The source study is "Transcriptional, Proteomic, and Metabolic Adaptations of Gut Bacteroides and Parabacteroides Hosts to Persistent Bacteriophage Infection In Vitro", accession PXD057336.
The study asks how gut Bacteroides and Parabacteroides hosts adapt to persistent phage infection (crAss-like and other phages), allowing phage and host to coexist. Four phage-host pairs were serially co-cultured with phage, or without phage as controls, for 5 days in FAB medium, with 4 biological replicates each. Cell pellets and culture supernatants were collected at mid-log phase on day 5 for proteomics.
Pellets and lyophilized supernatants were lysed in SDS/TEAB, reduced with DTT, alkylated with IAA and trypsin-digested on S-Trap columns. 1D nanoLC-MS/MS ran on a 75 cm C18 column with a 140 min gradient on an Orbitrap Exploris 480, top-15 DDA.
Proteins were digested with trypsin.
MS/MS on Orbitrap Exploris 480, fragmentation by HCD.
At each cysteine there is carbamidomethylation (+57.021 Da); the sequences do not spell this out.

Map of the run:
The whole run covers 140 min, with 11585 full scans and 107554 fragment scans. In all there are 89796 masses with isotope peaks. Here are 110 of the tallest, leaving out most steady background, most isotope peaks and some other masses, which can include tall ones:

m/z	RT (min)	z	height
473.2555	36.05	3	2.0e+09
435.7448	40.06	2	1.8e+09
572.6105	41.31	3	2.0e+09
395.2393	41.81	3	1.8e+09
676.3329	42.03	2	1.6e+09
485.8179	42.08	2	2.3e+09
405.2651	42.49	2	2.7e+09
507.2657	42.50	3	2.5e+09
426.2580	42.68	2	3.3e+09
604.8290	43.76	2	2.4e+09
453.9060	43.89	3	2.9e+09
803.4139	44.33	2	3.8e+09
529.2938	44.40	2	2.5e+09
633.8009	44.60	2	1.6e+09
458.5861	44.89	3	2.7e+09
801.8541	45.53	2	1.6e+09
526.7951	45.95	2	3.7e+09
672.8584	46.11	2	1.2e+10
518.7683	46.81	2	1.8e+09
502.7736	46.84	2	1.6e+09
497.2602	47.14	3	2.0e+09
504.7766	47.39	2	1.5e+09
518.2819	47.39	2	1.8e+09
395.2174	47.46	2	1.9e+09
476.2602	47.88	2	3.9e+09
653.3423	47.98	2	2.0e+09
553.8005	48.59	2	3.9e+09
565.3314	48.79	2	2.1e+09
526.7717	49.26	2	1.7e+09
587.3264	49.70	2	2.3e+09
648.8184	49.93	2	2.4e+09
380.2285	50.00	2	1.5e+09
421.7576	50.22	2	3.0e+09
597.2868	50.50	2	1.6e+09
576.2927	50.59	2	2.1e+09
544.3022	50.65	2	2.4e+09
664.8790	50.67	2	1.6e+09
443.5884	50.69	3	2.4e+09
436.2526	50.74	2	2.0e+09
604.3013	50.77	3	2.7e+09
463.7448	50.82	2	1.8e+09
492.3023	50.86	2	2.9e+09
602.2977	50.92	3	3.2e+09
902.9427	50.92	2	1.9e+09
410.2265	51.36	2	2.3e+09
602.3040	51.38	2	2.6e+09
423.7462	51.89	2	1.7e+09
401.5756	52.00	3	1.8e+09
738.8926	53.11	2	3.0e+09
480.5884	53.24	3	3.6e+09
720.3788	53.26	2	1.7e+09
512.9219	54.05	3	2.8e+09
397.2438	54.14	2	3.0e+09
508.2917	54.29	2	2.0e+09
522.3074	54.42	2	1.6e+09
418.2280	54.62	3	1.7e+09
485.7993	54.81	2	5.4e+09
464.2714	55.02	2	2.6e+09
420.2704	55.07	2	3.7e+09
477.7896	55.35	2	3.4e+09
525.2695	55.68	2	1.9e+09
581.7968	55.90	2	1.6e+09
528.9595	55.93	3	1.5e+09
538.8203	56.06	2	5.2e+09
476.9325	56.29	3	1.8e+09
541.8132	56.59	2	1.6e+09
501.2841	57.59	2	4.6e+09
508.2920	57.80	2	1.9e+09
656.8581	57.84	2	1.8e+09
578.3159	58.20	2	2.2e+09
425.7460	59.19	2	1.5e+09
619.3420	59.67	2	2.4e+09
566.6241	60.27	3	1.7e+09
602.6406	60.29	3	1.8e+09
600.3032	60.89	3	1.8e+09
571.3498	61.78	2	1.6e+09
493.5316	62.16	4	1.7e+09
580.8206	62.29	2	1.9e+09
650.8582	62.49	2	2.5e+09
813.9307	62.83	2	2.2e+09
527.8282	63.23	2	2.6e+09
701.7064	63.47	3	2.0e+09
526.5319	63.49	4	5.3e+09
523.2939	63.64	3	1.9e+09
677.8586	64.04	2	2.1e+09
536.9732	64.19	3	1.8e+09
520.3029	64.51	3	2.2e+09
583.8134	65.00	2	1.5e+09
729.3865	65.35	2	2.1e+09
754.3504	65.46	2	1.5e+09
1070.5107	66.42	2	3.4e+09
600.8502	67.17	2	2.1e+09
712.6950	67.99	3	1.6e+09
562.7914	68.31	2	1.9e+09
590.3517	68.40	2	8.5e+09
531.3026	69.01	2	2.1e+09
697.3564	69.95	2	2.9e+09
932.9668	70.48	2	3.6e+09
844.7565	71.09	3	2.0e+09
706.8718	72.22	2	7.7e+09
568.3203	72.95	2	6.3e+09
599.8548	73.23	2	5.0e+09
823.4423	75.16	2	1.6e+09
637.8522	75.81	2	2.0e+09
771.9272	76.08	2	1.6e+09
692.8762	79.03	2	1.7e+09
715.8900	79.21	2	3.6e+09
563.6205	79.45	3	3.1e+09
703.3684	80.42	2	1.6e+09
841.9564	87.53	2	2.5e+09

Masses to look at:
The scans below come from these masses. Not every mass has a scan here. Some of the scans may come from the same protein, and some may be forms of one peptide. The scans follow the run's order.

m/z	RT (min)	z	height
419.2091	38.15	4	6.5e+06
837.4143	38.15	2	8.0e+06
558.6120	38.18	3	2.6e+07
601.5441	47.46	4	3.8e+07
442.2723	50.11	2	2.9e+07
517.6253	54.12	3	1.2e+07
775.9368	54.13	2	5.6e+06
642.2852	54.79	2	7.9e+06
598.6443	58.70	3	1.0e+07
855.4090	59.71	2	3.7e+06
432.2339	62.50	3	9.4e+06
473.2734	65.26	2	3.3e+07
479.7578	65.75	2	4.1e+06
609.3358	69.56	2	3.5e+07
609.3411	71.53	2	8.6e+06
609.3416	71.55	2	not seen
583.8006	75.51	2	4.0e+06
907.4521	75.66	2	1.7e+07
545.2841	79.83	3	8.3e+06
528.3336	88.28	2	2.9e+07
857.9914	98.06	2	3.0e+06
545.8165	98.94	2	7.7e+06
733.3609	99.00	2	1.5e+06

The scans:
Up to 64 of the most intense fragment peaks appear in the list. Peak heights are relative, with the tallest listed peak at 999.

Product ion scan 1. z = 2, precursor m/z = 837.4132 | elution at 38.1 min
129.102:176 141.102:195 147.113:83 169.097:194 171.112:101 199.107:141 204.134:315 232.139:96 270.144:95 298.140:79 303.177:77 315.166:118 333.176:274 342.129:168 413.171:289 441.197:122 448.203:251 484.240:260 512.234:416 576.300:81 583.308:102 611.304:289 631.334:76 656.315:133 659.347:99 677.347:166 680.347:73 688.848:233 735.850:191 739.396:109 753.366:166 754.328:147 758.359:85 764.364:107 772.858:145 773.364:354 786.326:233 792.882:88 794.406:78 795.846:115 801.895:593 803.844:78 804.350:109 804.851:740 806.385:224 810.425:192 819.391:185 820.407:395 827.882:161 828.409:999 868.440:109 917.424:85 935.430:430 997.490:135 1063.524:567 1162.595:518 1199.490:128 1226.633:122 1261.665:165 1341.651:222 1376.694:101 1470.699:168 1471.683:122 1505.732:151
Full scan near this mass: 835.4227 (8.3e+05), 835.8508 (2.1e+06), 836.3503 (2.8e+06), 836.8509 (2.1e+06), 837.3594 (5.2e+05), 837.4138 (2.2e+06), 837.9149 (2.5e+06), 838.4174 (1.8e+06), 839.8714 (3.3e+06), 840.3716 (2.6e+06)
Peak labels: 129.102 y1-H2O, 141.102 a2, 147.113 y1, 169.097 b2, 204.134 y2, 270.144 a3, 298.140 b3, 315.166 y3-H2O, 333.176 y3, 342.129 internal PED, 413.171 b4, 441.197 internal PEDV, 448.203 y4, 484.240 a5, 512.234 b5, 576.300 y5, 583.308 a6, 611.304 b6, 631.334 y11++, 677.347 y6, 688.848 y12++, 735.850 b13++, 739.396 b7, 753.366 y13++, 764.364 b14++, 792.882 y14-H2O++, 801.895 y14++, 806.385 y7, 828.409 parent-H2O++, 868.440 b8, 917.424 y8-H2O, 935.430 y8, 997.490 b9, 1063.524 y9, 1162.595 y10, 1226.633 b11, 1261.665 y11, 1341.651 b12, 1376.694 y12, 1470.699 b13, 1505.732 y13
Candidates, best first:
- APEDVVKEETKDEGK 99%

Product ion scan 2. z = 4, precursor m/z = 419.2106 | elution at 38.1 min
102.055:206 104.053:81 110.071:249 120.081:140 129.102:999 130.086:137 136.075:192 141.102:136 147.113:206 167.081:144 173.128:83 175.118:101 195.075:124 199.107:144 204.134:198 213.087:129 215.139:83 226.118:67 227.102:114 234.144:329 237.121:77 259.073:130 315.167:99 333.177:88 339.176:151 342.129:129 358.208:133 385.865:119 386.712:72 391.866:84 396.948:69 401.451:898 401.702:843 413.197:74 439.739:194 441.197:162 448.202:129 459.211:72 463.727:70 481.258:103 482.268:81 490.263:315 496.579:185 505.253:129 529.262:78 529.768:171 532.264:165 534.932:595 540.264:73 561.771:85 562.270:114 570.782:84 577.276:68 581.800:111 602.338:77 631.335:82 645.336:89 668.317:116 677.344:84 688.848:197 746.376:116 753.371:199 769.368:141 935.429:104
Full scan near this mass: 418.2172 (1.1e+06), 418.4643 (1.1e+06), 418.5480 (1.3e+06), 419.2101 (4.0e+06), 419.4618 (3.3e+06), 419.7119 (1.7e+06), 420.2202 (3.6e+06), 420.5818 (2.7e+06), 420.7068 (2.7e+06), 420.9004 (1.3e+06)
The same neutral mass as scan 1, in a different charge state and at about the same time. Shared peaks include that scan's y2, y3, y4, y6, y8, y11++, y12++ and y13++.
Peak labels: 102.055 imm(E), 129.102 y1-H2O, 130.086 y1-NH3, 141.102 a2, 147.113 y1, 204.134 y2, 315.167 y3-H2O, 333.177 y3, 339.176 y6++, 342.129 internal PED, 401.451 y14++++, 401.702 y14++++ iso1, 441.197 internal PEDV, 448.202 y4, 459.211 y8-H2O++, 532.264 y9++, 534.932 y14+++, 540.264 internal PEDVV, 581.800 y10++, 631.335 y11++, 677.344 y6, 688.848 y12++, 753.371 y13++, 935.429 y8
Candidates, best first:
- APEDVVKEETKDEGK 99%

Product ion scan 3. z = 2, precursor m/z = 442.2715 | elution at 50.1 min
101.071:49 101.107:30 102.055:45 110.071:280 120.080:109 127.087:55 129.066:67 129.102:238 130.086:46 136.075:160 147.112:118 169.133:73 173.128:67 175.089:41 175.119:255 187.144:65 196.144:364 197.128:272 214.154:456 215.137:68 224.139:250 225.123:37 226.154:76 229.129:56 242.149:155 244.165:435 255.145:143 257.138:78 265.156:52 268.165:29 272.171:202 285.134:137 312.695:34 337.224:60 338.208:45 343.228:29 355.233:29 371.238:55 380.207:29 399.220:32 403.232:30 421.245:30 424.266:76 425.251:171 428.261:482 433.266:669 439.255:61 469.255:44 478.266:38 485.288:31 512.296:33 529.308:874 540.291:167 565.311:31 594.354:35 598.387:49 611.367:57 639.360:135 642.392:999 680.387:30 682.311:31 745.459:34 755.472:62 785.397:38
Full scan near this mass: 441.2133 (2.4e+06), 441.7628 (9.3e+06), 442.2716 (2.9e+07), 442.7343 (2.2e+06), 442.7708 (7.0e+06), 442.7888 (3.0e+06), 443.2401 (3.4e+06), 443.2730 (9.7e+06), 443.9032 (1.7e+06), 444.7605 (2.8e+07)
Peak labels: 101.071 a1, 169.133 internal VP-CO, 175.119 y1, 187.144 internal IT-CO, 197.128 internal VP, 214.154 a2, 215.137 internal IT, 224.139 b2-H2O, 225.123 b2-NH3, 242.149 b2, 255.145 y2-NH3, 265.156 y5++, 272.171 y2, 312.695 y6-H2O++, 337.224 b3-H2O, 338.208 b3-NH3, 355.233 b3, 371.238 y3, 428.261 y4, 433.266 parent-H2O++, 439.255 b4-NH3, 529.308 y5, 594.354 b6-H2O, 642.392 y6, 755.472 y7
Candidates, best first:
- QIITGVPR 99%
Further peaks fit a co-eluting peptide: HFLAAVPK, charge 2, m/z 441.76; its peaks: 147.112 y1, 244.165 y2, 285.134 b2, 469.255 b4, 540.291 b5, 598.387 y6, 639.360 b6, 745.459 y7

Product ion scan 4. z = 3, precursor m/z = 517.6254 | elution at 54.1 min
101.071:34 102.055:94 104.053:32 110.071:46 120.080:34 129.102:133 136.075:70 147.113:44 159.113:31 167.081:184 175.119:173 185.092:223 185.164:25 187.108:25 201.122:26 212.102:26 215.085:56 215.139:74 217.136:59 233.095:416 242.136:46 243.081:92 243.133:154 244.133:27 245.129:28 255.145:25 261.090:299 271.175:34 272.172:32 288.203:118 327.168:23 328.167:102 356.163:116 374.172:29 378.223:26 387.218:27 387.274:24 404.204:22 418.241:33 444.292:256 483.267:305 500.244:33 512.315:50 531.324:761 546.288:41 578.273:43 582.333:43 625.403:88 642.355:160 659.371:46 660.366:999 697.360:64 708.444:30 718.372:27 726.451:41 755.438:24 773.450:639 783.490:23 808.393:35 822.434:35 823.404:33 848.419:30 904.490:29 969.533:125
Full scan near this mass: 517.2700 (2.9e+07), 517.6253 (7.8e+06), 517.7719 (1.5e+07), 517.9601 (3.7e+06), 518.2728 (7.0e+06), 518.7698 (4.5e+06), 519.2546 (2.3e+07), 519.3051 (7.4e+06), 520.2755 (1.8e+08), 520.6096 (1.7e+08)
Peak labels: 101.071 imm(Q), 102.055 imm(E), 175.119 y1, 242.136 y4++, 255.145 y2-NH3, 272.172 y2, 404.204 y7-H2O++, 483.267 y4, 512.315 b4, 582.333 y5, 625.403 b5, 697.360 y6, 708.444 b6-H2O, 726.451 b6, 808.393 y7-NH3, 969.533 b8
Candidates, best first:
- IREILTQDVPNPR 99%
Further peaks fit a co-eluting peptide: EMIESGVIR, charge 2, m/z 517.27; its peaks: 261.090 b2, 288.203 y2, 374.172 b3, 387.274 y3, 444.292 y4, 531.324 y5, 660.366 y6, 773.450 y7, 904.490 y8

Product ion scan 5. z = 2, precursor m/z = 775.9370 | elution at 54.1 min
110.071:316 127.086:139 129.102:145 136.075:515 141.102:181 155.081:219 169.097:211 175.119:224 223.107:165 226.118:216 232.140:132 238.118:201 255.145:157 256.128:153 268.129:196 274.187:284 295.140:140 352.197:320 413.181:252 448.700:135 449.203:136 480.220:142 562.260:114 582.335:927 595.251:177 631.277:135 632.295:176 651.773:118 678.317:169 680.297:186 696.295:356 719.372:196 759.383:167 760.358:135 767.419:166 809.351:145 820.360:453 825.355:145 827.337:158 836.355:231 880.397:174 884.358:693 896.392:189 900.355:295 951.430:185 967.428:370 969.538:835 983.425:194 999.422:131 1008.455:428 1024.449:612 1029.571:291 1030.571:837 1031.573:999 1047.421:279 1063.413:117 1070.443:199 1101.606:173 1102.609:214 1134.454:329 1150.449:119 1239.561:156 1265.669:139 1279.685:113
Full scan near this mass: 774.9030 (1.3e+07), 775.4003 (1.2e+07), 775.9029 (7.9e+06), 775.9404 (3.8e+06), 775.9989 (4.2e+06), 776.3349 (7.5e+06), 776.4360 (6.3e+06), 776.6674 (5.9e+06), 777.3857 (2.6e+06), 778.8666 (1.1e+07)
Same neutral mass as scan 4, at another charge and at about the same time. The peaks in common include scan 4's b8, y1 and y5.
Peak labels: 175.119 y1, 255.145 y2-NH3, 582.335 y5, 767.419 parent-NH3++, 969.538 b8, 1279.685 b11
Candidates, best first:
- IREILTQDVPNPR 90%
Further peaks fit a co-eluting peptide: TLHPDNM[+15.9949]AAGPASYGMTDTM[+15.9949]GR, charge 3, m/z 776.00; its peaks: 232.140 y2, 352.197 b3, 480.220 y4, 595.251 y5, 678.317 b6, 696.295 y6, 825.355 b7, 827.337 y7, 884.358 y8, 896.392 b8, 967.428 b9, 1024.449 b10, 1047.421 y9, 1134.454 y10

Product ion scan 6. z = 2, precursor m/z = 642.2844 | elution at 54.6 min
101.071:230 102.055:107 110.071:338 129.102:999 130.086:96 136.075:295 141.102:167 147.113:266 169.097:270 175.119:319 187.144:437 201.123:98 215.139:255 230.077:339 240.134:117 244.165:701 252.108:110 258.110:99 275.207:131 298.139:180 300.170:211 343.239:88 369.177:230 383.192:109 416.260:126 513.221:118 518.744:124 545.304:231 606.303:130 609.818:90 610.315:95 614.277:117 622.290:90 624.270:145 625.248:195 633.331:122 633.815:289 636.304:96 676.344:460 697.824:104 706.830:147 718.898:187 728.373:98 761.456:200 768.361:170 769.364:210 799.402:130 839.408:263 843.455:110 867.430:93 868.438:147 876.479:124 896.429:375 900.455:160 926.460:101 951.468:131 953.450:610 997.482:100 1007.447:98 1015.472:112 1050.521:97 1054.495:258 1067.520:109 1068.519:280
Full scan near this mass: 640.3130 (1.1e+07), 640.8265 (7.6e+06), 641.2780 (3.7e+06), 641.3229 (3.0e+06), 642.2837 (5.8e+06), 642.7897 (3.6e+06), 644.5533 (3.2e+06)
Peak labels: 102.055 imm(E), 136.075 imm(Y), 175.119 y1, 230.077 b2, 416.260 y4, 518.744 y10-H2O++, 545.304 y5, 676.344 y6, 839.408 y7, 896.429 y8, 953.450 y9, 1054.495 y10
Candidates, best first:
- DNTGGYMEAAVR 99%

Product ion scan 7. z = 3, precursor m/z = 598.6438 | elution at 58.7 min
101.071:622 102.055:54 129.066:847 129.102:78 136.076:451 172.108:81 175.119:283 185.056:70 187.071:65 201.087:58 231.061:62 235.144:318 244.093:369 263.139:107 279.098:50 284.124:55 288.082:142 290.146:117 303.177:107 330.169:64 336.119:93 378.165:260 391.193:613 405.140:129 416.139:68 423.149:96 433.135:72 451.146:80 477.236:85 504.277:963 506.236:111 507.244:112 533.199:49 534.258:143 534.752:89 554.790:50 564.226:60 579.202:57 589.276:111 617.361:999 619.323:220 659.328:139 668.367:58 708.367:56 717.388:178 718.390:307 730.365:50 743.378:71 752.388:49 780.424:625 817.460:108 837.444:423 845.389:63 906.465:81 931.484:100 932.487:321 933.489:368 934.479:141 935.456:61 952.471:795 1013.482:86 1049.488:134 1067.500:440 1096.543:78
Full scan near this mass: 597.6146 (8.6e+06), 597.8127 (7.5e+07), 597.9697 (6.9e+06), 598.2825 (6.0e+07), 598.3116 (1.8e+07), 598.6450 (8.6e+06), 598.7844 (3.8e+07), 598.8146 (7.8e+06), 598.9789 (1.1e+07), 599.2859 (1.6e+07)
Peak labels: 101.071 imm(Q), 175.119 y1, 303.177 y2, 330.169 y5++, 507.244 y9++, 659.328 y5, 730.365 y6, 845.389 y7, 1013.482 y9
Candidates, best first:
- IDKPDVLPADAPQMQR 90%
Further peaks fit a co-eluting peptide: VYDVVISDGAR, charge 2, m/z 597.31; its peaks: 263.139 b2, 378.165 b3, 477.236 b4, 717.388 y7, 931.484 y9

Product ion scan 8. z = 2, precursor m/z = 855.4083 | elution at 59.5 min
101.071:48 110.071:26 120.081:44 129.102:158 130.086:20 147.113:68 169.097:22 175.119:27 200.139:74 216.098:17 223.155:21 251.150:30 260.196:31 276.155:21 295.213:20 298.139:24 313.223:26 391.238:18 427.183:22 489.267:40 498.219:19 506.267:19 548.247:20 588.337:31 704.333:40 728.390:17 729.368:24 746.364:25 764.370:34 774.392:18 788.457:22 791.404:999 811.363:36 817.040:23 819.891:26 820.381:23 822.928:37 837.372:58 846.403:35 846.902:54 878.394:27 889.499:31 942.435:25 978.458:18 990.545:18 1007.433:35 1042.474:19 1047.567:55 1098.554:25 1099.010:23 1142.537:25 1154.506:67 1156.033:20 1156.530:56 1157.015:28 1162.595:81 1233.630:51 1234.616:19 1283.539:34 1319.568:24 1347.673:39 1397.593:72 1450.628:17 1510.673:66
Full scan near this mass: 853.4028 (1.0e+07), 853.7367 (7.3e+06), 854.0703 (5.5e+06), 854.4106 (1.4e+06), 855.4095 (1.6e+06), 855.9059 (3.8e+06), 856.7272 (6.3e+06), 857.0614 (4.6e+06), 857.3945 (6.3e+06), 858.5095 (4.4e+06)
Peak labels: 120.081 imm(F), 129.102 y1-H2O, 130.086 y1-NH3, 147.113 y1, 200.139 b2, 260.196 y2, 295.213 b3-H2O, 313.223 b3, 391.238 y3, 506.267 y4, 811.363 y13-NH3++, 819.891 y13++, 846.403 parent-H2O++, 846.902 parent-NH3++, 878.394 y7, 1007.433 y8, 1154.506 y9, 1283.539 y10, 1319.568 b11, 1397.593 y11, 1450.628 b12, 1510.673 y12
Candidates, best first:
- AKLNEFENEEDMLK 99%

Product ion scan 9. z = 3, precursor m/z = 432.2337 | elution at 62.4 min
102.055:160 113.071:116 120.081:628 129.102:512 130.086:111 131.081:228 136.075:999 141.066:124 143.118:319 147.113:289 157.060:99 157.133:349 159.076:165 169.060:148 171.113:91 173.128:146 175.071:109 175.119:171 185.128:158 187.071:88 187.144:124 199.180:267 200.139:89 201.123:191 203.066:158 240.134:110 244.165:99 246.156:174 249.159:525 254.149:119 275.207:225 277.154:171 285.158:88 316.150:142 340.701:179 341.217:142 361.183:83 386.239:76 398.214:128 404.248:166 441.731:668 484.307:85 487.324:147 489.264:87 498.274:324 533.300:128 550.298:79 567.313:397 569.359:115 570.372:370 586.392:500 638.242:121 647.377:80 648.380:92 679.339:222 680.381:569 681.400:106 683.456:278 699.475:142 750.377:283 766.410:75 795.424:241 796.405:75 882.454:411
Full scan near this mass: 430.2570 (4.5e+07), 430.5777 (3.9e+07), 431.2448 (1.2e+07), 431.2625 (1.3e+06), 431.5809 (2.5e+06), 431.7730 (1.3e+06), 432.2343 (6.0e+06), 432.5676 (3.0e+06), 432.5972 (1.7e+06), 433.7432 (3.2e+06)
Peak labels: 102.055 a1, 129.102 y1-H2O, 130.086 y1-NH3, 136.075 imm(Y), 147.113 y1, 159.076 a2, 169.060 b2-H2O, 187.071 b2, 275.207 y2, 316.150 internal LSD, 340.701 y5++, 386.239 y3-H2O, 398.214 y6++, 404.248 y3, 441.731 y7++, 489.264 y8-H2O++, 498.274 y8++, 567.313 y4, 795.424 y6, 882.454 y7
Candidates, best first:
- EGLLSDLYEKK 99%

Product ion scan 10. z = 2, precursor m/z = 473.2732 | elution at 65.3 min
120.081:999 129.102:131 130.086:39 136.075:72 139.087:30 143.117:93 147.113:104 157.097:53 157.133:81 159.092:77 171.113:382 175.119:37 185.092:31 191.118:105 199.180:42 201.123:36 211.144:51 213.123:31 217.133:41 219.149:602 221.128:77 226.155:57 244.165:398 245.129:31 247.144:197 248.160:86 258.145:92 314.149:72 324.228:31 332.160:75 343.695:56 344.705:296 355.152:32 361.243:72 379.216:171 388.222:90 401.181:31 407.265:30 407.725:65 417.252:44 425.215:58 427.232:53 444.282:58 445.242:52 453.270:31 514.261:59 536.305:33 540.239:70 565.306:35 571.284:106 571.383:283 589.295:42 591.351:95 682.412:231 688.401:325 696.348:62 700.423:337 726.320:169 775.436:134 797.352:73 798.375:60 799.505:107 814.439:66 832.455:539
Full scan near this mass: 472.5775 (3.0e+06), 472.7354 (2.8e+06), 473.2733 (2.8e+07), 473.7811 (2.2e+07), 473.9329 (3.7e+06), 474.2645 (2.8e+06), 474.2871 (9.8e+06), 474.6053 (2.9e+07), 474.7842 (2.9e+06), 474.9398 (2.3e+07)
Peak labels: 120.081 imm(F), 129.102 y1-H2O, 130.086 y1-NH3, 143.117 a2, 147.113 y1, 157.097 internal SP-CO, 171.113 b2, 185.092 internal SP, 201.123 internal SI, 211.144 internal IP, 217.133 internal PF-CO, 226.155 y2-H2O, 244.165 y2, 245.129 internal PF, 258.145 b3, 314.149 internal SPF-H2O, 332.160 internal SPF, 344.705 y6++, 379.216 y7-H2O++, 388.222 y7++, 407.725 y8-H2O++, 444.282 y4, 445.242 internal PFSI, 571.284 b6-H2O, 589.295 b6, 591.351 y5, 688.401 y6, 775.436 y7, 814.439 y8-H2O, 832.455 y8
Candidates, best first:
- IGSPFSIPK 99%
Further peaks fit a co-eluting peptide: FAWDSYR, charge 2, m/z 472.72; its peaks: 175.119 y1, 425.215 y3, 540.239 y4, 726.320 y5, 797.352 y6

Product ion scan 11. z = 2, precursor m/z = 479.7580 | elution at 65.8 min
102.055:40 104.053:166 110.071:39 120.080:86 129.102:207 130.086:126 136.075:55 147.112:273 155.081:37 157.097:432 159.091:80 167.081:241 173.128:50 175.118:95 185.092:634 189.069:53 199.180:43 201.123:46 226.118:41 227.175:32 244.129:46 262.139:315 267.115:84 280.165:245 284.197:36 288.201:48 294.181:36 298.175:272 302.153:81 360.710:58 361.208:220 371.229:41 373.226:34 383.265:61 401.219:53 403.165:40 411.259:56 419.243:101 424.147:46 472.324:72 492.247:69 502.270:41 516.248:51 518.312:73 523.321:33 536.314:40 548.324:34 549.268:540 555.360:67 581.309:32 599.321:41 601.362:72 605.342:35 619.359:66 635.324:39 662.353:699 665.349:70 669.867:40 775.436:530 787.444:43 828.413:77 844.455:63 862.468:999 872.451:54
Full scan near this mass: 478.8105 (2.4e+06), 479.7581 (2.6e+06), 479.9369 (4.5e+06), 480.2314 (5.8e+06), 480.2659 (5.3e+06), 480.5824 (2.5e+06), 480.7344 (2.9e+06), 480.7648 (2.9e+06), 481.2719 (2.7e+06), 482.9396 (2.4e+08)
Peak labels: 102.055 imm(E), 159.091 imm(W), 175.118 y1, 472.324 y4, 601.362 y5, 787.444 y6
Candidates, best first:
- GNWELLAR 60%
- other 40%

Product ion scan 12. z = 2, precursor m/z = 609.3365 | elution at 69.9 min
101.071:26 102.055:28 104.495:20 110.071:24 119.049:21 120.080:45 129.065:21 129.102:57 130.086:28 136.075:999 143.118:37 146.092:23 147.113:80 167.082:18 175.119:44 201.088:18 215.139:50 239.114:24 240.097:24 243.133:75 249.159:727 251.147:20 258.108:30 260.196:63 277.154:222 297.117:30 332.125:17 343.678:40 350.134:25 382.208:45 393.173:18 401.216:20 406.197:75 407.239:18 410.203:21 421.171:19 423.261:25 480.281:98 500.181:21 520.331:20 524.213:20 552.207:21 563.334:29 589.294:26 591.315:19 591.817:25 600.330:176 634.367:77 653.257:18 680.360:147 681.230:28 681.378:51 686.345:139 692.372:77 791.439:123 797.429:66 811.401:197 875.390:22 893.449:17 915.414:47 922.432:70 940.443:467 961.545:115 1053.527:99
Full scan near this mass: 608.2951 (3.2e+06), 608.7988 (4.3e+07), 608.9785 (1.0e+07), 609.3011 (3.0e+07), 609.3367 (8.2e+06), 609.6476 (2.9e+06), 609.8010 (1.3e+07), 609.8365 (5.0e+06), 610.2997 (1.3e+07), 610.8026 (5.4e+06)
Peak labels: 101.071 a1, 102.055 imm(E), 120.080 imm(F), 175.119 y1, 239.114 b2-H2O, 240.097 b2-NH3, 297.117 b3-NH3, 410.203 b4-NH3, 563.334 y4, 600.330 parent-H2O++, 692.372 y5, 791.439 y6, 961.545 y8
Candidates, best first:
- QQGIVEQFIR 90%
Further peaks fit a co-eluting peptide: YLEMAEGYIK, charge 2, m/z 608.80; its peaks: 147.113 y1, 260.196 y2, 277.154 b2, 406.197 b3, 423.261 y3, 480.281 y4, 680.360 y6, 811.401 y7, 940.443 y8, 1053.527 y9

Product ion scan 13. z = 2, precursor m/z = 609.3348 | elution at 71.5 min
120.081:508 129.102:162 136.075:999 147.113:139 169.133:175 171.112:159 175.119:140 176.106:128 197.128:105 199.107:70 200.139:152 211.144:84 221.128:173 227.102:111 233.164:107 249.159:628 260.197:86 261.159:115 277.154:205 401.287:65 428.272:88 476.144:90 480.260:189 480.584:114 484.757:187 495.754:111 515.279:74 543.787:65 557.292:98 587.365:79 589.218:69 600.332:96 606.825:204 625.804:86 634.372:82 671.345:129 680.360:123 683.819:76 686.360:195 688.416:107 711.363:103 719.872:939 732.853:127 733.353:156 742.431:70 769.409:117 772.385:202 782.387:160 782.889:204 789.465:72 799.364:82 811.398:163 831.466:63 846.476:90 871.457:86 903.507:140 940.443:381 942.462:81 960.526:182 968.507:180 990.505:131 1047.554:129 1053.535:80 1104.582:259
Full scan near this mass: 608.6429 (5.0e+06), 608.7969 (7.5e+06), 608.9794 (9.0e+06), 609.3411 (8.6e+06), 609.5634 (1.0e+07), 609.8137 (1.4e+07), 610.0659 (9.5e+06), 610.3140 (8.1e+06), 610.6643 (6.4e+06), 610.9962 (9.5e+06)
Peak labels: 171.112 b2, 175.119 y1, 401.287 y3, 515.279 y10-H2O++, 543.787 y11-H2O++, 587.365 y4, 600.332 parent-H2O++, 688.416 y5, 789.465 y6, 799.364 b9-H2O, 846.476 y7, 903.507 y8, 960.526 y9, 1047.554 y10, 1104.582 y11
Candidates, best first:
- LGSGGGTTWLLR 99%
Further peaks fit a co-eluting peptide: YLEMAEGYIK, charge 2, m/z 608.80; its peaks: 147.113 y1, 260.197 y2, 277.154 b2, 680.360 y6, 811.398 y7, 940.443 y8, 1053.535 y9

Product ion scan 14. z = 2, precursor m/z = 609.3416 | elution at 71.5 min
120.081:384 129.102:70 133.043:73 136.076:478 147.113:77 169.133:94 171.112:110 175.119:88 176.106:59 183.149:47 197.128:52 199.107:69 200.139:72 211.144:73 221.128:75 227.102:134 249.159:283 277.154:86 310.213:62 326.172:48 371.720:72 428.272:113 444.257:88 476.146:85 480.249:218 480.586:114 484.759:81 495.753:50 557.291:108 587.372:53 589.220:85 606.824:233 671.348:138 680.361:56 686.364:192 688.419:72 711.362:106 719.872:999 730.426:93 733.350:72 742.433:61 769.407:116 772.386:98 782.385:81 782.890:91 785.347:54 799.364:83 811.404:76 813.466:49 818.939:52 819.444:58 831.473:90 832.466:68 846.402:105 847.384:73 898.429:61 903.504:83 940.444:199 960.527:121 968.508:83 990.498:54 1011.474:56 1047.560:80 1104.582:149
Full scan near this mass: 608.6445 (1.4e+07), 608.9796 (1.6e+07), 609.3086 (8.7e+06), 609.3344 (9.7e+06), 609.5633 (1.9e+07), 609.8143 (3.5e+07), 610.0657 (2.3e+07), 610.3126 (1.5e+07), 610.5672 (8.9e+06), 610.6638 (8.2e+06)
The same precursor as scan 13 and at about the same time. Shared peaks include that scan's b2, y1, y4, y5, y8, y9, y10 and y11.
Peak labels: 171.112 b2, 175.119 y1, 587.372 y4, 688.419 y5, 903.504 y8, 960.527 y9, 1047.560 y10, 1104.582 y11
Candidates, best first:
- LGSGGGTTWLLR 90%
Further peaks fit a co-eluting peptide: MDNDIPLVVPEVNAADAKDRPR, charge 4, m/z 609.56; its peaks: 428.272 y3, 476.146 b4, 742.433 y6, 799.364 b7, 898.429 b8

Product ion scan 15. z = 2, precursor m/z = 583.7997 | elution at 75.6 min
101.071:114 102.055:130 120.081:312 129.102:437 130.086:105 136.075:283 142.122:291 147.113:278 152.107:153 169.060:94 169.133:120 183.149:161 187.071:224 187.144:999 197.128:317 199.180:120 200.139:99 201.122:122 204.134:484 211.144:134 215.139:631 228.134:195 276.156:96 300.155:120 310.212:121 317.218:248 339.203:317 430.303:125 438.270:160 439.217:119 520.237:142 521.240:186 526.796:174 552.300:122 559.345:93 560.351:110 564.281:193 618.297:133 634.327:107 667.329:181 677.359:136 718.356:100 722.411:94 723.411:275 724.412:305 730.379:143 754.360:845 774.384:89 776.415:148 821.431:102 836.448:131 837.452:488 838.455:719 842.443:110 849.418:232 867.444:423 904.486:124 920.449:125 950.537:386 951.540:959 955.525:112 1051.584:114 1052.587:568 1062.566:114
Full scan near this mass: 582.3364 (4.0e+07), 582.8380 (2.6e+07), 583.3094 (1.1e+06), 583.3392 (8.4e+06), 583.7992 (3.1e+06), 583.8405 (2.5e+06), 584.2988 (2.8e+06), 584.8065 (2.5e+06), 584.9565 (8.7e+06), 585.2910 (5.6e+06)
Compared with scan 9, this peptide measures about 128.09 Da lighter. Shared peaks include scan 9's b2 and y1. Shifted by that mass: scan 9's y3 to 276.156 (y2 here), y4 to 439.217 (y3 here), y6 to 667.329 (y5 here), y7 to 754.360 (y6 here).
Peak labels: 102.055 a1, 129.102 y1-H2O, 130.086 y1-NH3, 136.075 imm(Y), 147.113 y1, 169.060 b2-H2O, 187.071 b2, 276.156 y2, 300.155 b3, 439.217 y3, 552.300 y4, 667.329 y5, 754.360 y6, 867.444 y7
Candidates, best first:
- EGLLSDLYEK 99%
Further peaks fit a co-eluting peptide: LTLNYEIIGK, charge 2, m/z 582.34; its peaks: 204.134 y2, 215.139 b2, 317.218 y3, 430.303 y4, 559.345 y5, 722.411 y6, 836.448 y7

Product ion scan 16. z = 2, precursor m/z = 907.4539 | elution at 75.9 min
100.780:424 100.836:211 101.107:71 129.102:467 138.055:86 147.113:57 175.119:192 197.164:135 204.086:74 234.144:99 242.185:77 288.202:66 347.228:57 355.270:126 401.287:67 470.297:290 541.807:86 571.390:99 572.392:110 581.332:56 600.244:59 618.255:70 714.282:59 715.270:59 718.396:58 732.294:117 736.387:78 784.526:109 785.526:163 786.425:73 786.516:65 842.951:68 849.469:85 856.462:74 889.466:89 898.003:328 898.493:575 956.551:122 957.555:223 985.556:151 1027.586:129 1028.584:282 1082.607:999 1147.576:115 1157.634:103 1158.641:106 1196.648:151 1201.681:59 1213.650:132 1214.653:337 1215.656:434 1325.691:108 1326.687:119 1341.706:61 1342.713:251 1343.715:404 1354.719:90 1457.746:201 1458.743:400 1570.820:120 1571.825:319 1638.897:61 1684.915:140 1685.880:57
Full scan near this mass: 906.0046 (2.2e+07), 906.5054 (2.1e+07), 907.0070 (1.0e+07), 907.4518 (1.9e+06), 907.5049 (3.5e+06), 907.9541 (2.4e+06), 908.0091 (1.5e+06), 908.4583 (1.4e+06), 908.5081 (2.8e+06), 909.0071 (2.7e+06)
Peak labels: 101.107 imm(K), 129.102 y1-H2O, 147.113 y1, 234.144 y2, 347.228 y3, 541.807 y10++, 600.244 b6-H2O, 618.255 b6, 714.282 b7-H2O, 715.270 b7-NH3, 718.396 y6, 732.294 b7, 985.556 y9, 1082.607 y10, 1196.648 y11, 1354.719 y13
Candidates, best first:
- ALDCGTNPPAVEEIISK 99%
Further peaks fit a co-eluting peptide: KLLDQGEAGDNVGLLLR, charge 2, m/z 906.00; its peaks: 175.119 y1, 242.185 b2, 288.202 y2, 355.270 b3, 401.287 y3, 470.297 b4, 571.390 y5, 956.551 y9, 1027.586 y10, 1213.650 y12, 1341.706 y13

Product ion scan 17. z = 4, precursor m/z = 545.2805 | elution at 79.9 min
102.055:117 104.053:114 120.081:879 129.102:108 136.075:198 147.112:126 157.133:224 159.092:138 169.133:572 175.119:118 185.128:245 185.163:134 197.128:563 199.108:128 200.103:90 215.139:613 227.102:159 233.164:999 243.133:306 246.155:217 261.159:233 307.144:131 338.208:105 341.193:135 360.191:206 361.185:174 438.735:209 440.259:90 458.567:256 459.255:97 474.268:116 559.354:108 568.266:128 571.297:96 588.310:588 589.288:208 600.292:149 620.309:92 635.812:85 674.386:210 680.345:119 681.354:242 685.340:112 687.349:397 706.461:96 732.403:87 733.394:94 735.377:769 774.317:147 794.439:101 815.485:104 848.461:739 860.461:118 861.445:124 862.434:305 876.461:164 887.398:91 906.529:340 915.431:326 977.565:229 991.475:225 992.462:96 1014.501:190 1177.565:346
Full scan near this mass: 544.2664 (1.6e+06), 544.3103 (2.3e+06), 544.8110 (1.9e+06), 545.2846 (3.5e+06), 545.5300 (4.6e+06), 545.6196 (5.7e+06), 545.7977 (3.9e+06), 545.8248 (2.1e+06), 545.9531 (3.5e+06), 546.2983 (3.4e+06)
Peak labels: 102.055 imm(E), 129.102 y1-H2O, 147.112 y1, 307.144 y2, 568.266 b5, 600.292 y10++, 635.812 y11++, 681.354 b6, 774.317 y6, 794.439 b7, 887.398 y7
Candidates, best first:
- TTHVELLNAIAQLSHQDCK 90%
Further peaks fit a co-eluting peptide: FIPVYVTENMVGHK, charge 3, m/z 545.28; its peaks: 261.159 b2, 341.193 y3, 440.259 y4, 571.297 y5, 685.340 y6, 915.431 y8, 1014.501 y9, 1177.565 y10

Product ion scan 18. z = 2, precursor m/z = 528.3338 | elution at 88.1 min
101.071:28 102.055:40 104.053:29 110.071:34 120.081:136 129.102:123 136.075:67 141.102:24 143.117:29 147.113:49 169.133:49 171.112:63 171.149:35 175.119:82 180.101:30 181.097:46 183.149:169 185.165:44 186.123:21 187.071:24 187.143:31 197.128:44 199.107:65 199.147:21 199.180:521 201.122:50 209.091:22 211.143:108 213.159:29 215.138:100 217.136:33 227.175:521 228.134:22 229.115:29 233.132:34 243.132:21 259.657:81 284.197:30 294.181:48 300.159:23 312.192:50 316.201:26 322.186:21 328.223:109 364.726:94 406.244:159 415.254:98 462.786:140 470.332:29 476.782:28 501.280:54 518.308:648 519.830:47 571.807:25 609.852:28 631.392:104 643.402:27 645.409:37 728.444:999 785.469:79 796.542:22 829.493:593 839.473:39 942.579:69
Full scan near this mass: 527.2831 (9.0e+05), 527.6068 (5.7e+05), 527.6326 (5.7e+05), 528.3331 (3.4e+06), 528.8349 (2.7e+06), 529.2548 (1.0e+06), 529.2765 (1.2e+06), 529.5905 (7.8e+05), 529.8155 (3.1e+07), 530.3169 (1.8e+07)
Peak labels: 120.081 imm(F), 169.133 internal PV-CO, 171.112 internal TP-CO, 175.119 y1, 181.097 internal TP-H2O, 183.149 internal PI-CO, 187.143 internal LT-CO, 197.128 internal PV, 199.107 internal TP, 199.180 a2, 211.143 internal PI, 215.138 internal LT, 227.175 b2, 259.657 y4++, 294.181 internal LTP-H2O, 312.192 internal LTP, 316.201 y5++, 322.186 y2, 328.223 b3, 364.726 y6++, 406.244 y7-H2O++, 462.786 y8-H2O++, 501.280 y4-NH3, 518.308 y4, 631.392 y5, 728.444 y6, 829.493 y7, 942.579 y8
Candidates, best first:
- ILTPIPVFR 99%

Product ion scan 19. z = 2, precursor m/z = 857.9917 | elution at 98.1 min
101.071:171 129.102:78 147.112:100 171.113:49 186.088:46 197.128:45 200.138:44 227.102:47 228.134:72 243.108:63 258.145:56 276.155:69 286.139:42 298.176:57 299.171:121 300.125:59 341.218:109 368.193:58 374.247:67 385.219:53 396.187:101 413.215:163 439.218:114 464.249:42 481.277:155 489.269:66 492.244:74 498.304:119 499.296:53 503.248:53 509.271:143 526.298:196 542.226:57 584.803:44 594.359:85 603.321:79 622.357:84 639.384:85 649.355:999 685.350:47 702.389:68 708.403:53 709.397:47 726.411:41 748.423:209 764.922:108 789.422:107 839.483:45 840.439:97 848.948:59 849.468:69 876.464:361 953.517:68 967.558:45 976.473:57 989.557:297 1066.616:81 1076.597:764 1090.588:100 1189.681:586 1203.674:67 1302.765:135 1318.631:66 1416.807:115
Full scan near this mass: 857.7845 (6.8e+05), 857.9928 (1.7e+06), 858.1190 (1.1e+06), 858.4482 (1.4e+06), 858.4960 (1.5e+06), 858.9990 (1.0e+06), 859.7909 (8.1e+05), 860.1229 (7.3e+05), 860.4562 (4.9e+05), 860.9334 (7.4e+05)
Peak labels: 101.071 imm(Q), 129.102 y1-H2O, 147.112 y1, 171.113 b2, 186.088 internal GQ, 197.128 internal VP, 200.138 internal NL-CO, 228.134 internal NL, 243.108 internal QN, 258.145 y2-H2O, 276.155 y2, 299.171 b3, 341.218 internal NLL, 385.219 a4, 396.187 b4-NH3, 413.215 b4, 439.218 y3, 498.304 a5, 503.248 internal PLYE, 509.271 b5-NH3, 526.298 b5, 622.357 b6-NH3, 639.384 b6, 649.355 y5, 708.403 b7-H2O, 726.411 b7, 748.423 y6, 849.468 parent-NH3++, 967.558 b9, 989.557 y8, 1066.616 b10, 1076.597 y9, 1189.681 y10, 1302.765 y11, 1416.807 y12
Candidates, best first:
- LGQNLLSLQVPLYEK 99%
Further peaks fit a co-eluting peptide: IASNLGELANQGAELTLSSVNVNTR, charge 3, m/z 857.78; its peaks: 603.321 y5, 685.350 b7, 702.389 y6, 789.422 y7, 1090.588 y10, 1203.674 y11

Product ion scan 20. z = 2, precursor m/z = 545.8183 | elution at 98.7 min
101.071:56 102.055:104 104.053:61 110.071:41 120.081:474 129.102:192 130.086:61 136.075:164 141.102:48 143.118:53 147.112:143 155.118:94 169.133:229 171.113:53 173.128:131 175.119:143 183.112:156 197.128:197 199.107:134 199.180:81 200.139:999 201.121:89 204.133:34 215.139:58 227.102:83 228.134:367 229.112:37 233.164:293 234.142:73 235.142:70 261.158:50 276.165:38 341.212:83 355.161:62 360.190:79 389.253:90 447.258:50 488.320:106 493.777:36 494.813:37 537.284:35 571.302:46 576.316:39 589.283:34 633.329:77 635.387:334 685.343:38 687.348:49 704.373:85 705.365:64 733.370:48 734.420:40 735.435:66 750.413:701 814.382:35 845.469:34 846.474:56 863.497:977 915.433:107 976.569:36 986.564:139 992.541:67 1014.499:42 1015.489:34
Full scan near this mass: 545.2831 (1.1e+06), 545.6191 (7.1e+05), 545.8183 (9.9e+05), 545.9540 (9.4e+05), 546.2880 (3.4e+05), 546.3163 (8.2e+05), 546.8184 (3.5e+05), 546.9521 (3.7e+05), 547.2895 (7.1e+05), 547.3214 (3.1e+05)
Peak labels: 120.081 imm(F), 175.119 y1, 197.128 internal IT-H2O, 200.139 a2, 215.139 internal IT, 228.134 b2, 276.165 y2, 341.212 b3, 389.253 y3, 488.320 y4, 635.387 y5, 685.343 b6-NH3, 750.413 y6, 846.474 y7-NH3, 863.497 y7, 976.569 y8
Candidates, best first:
- NLLDFVITR 99%
Further peaks fit a co-eluting peptide: FIPVYVTENMVGHK, charge 3, m/z 545.29; its peaks: 147.112 y1, 261.158 b2, 571.302 y5, 814.382 y7, 915.433 y8, 1014.499 y9

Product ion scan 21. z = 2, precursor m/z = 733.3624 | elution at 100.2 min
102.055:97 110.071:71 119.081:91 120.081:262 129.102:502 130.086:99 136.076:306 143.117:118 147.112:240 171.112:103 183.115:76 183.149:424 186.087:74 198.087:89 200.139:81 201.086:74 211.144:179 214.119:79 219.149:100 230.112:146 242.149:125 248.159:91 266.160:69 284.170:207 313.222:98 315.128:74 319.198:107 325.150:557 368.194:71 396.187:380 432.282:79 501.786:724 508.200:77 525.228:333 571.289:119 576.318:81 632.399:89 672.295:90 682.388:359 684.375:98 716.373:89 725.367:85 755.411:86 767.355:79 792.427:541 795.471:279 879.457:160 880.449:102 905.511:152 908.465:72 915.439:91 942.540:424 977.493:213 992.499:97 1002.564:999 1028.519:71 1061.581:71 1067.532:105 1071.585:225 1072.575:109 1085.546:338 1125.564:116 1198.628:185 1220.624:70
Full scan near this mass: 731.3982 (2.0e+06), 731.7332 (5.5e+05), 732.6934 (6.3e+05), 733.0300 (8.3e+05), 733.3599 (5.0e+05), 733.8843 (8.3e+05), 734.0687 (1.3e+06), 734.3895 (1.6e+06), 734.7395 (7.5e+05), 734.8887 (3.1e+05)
Peak labels: nothing assigned
Candidates, best first: no confident match
Several fragments fit a peptide of similar m/z: VKDLTEGDGLGLPICSLIATK, charge 3, m/z 734.06; its peaks: 147.112 y1, 248.159 y2, 319.198 y3, 432.282 y4, 632.399 y6, 792.427 y7, 905.511 y8, 915.439 b9, 1002.564 y9, 1085.546 b11, 1198.628 b12

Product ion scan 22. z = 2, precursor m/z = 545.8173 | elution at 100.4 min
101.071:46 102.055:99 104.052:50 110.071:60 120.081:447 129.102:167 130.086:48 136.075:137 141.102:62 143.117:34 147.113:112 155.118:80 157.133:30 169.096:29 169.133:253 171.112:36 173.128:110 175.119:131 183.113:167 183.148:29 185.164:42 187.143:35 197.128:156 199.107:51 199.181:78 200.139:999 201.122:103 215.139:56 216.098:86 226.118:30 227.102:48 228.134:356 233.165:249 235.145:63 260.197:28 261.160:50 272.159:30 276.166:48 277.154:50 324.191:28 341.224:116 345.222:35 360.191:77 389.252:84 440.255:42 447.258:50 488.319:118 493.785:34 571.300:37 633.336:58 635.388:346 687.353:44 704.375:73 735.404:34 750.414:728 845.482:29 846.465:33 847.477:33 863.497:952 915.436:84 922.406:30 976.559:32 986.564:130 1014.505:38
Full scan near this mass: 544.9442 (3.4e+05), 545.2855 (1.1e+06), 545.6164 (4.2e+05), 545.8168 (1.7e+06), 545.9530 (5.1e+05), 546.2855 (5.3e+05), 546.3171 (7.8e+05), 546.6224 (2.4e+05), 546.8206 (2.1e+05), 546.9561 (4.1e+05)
The same precursor as scan 20, but 2 min later. Shared peaks include that scan's b2, y1, y2, y3, y4, y5, y6 and y7.
Peak labels: 120.081 imm(F), 175.119 y1, 187.143 internal IT-CO, 197.128 internal IT-H2O, 200.139 a2, 215.139 internal IT, 228.134 b2, 276.166 y2, 324.191 b3-NH3, 389.252 y3, 488.319 y4, 635.388 y5, 750.414 y6, 845.482 y7-H2O, 846.465 y7-NH3, 863.497 y7
Candidates, best first:
- NLLDFVITR 99%
Further peaks fit a co-eluting peptide: TVAVSGFGNVAWGAATK, charge 3, m/z 545.95; its peaks: 147.113 y1, 201.122 b2, 272.159 b3, 447.258 y5, 633.336 y6, 704.375 y7

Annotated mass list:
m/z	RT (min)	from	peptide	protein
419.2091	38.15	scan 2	APEDVVKEETKDEGK	Carboxy-terminal processing protease CtpB (A0A6N2WK02)
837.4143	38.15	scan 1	APEDVVKEETKDEGK	Carboxy-terminal processing protease CtpB (A0A6N2WK02)
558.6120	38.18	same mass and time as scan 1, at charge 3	APEDVVKEETKDEGK	Carboxy-terminal processing protease CtpB (A0A6N2WK02)
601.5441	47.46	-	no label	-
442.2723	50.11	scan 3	QIITGVPR	fkp
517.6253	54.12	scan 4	IREILTQDVPNPR	fkp
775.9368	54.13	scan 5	IREILTQDVPNPR	fkp
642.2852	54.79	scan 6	DNTGGYMEAAVR	Carboxy-terminal processing protease CtpB (A0A6N2WK02)
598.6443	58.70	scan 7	IDKPDVLPADAPQMQR	fkp
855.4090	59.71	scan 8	AKLNEFENEEDMLK	Carboxy-terminal processing protease CtpB (A0A6N2WK02)
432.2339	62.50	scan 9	EGLLSDLYEKK	fkp
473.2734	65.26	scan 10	IGSPFSIPK	fkp
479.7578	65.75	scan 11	GNWELLAR (uncertain)	fkp, if the peptide is right
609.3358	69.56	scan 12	QQGIVEQFIR	Carboxy-terminal processing protease CtpB (A0A6N2WK02)
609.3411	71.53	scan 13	LGSGGGTTWLLR	fkp
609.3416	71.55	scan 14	LGSGGGTTWLLR	fkp
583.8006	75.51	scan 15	EGLLSDLYEK	fkp
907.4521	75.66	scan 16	ALDCGTNPPAVEEIISK	a variant or close relative of fkp
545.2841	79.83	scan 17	TTHVELLNAIAQLSHQDCK	Carboxy-terminal processing protease CtpB (A0A6N2WK02)
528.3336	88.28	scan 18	ILTPIPVFR	fkp
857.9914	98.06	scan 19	LGQNLLSLQVPLYEK	fkp
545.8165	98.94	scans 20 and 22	NLLDFVITR	a variant or close relative of Carboxy-terminal processing protease CtpB (A0A6N2WK02)
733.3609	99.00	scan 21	no label	-

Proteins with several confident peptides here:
- Scans 1, 2, 6, 8, 12, 17, 20 and 22: 6 peptides of Carboxy-terminal processing protease CtpB (ctpB_2, A0A6N2WK02, Bacteroides intestinalis) or of its close relatives.
- Scans 3, 4, 5, 7, 9, 10, 13, 14, 15, 16, 18 and 19: 10 peptides of Bifunctional fucokinase/L-fucose-1-P-guanylyltransferase (fkp, A0AAQ0LU55, Bacteroides intestinalis) or of its close relatives. Scan 11 may belong here too.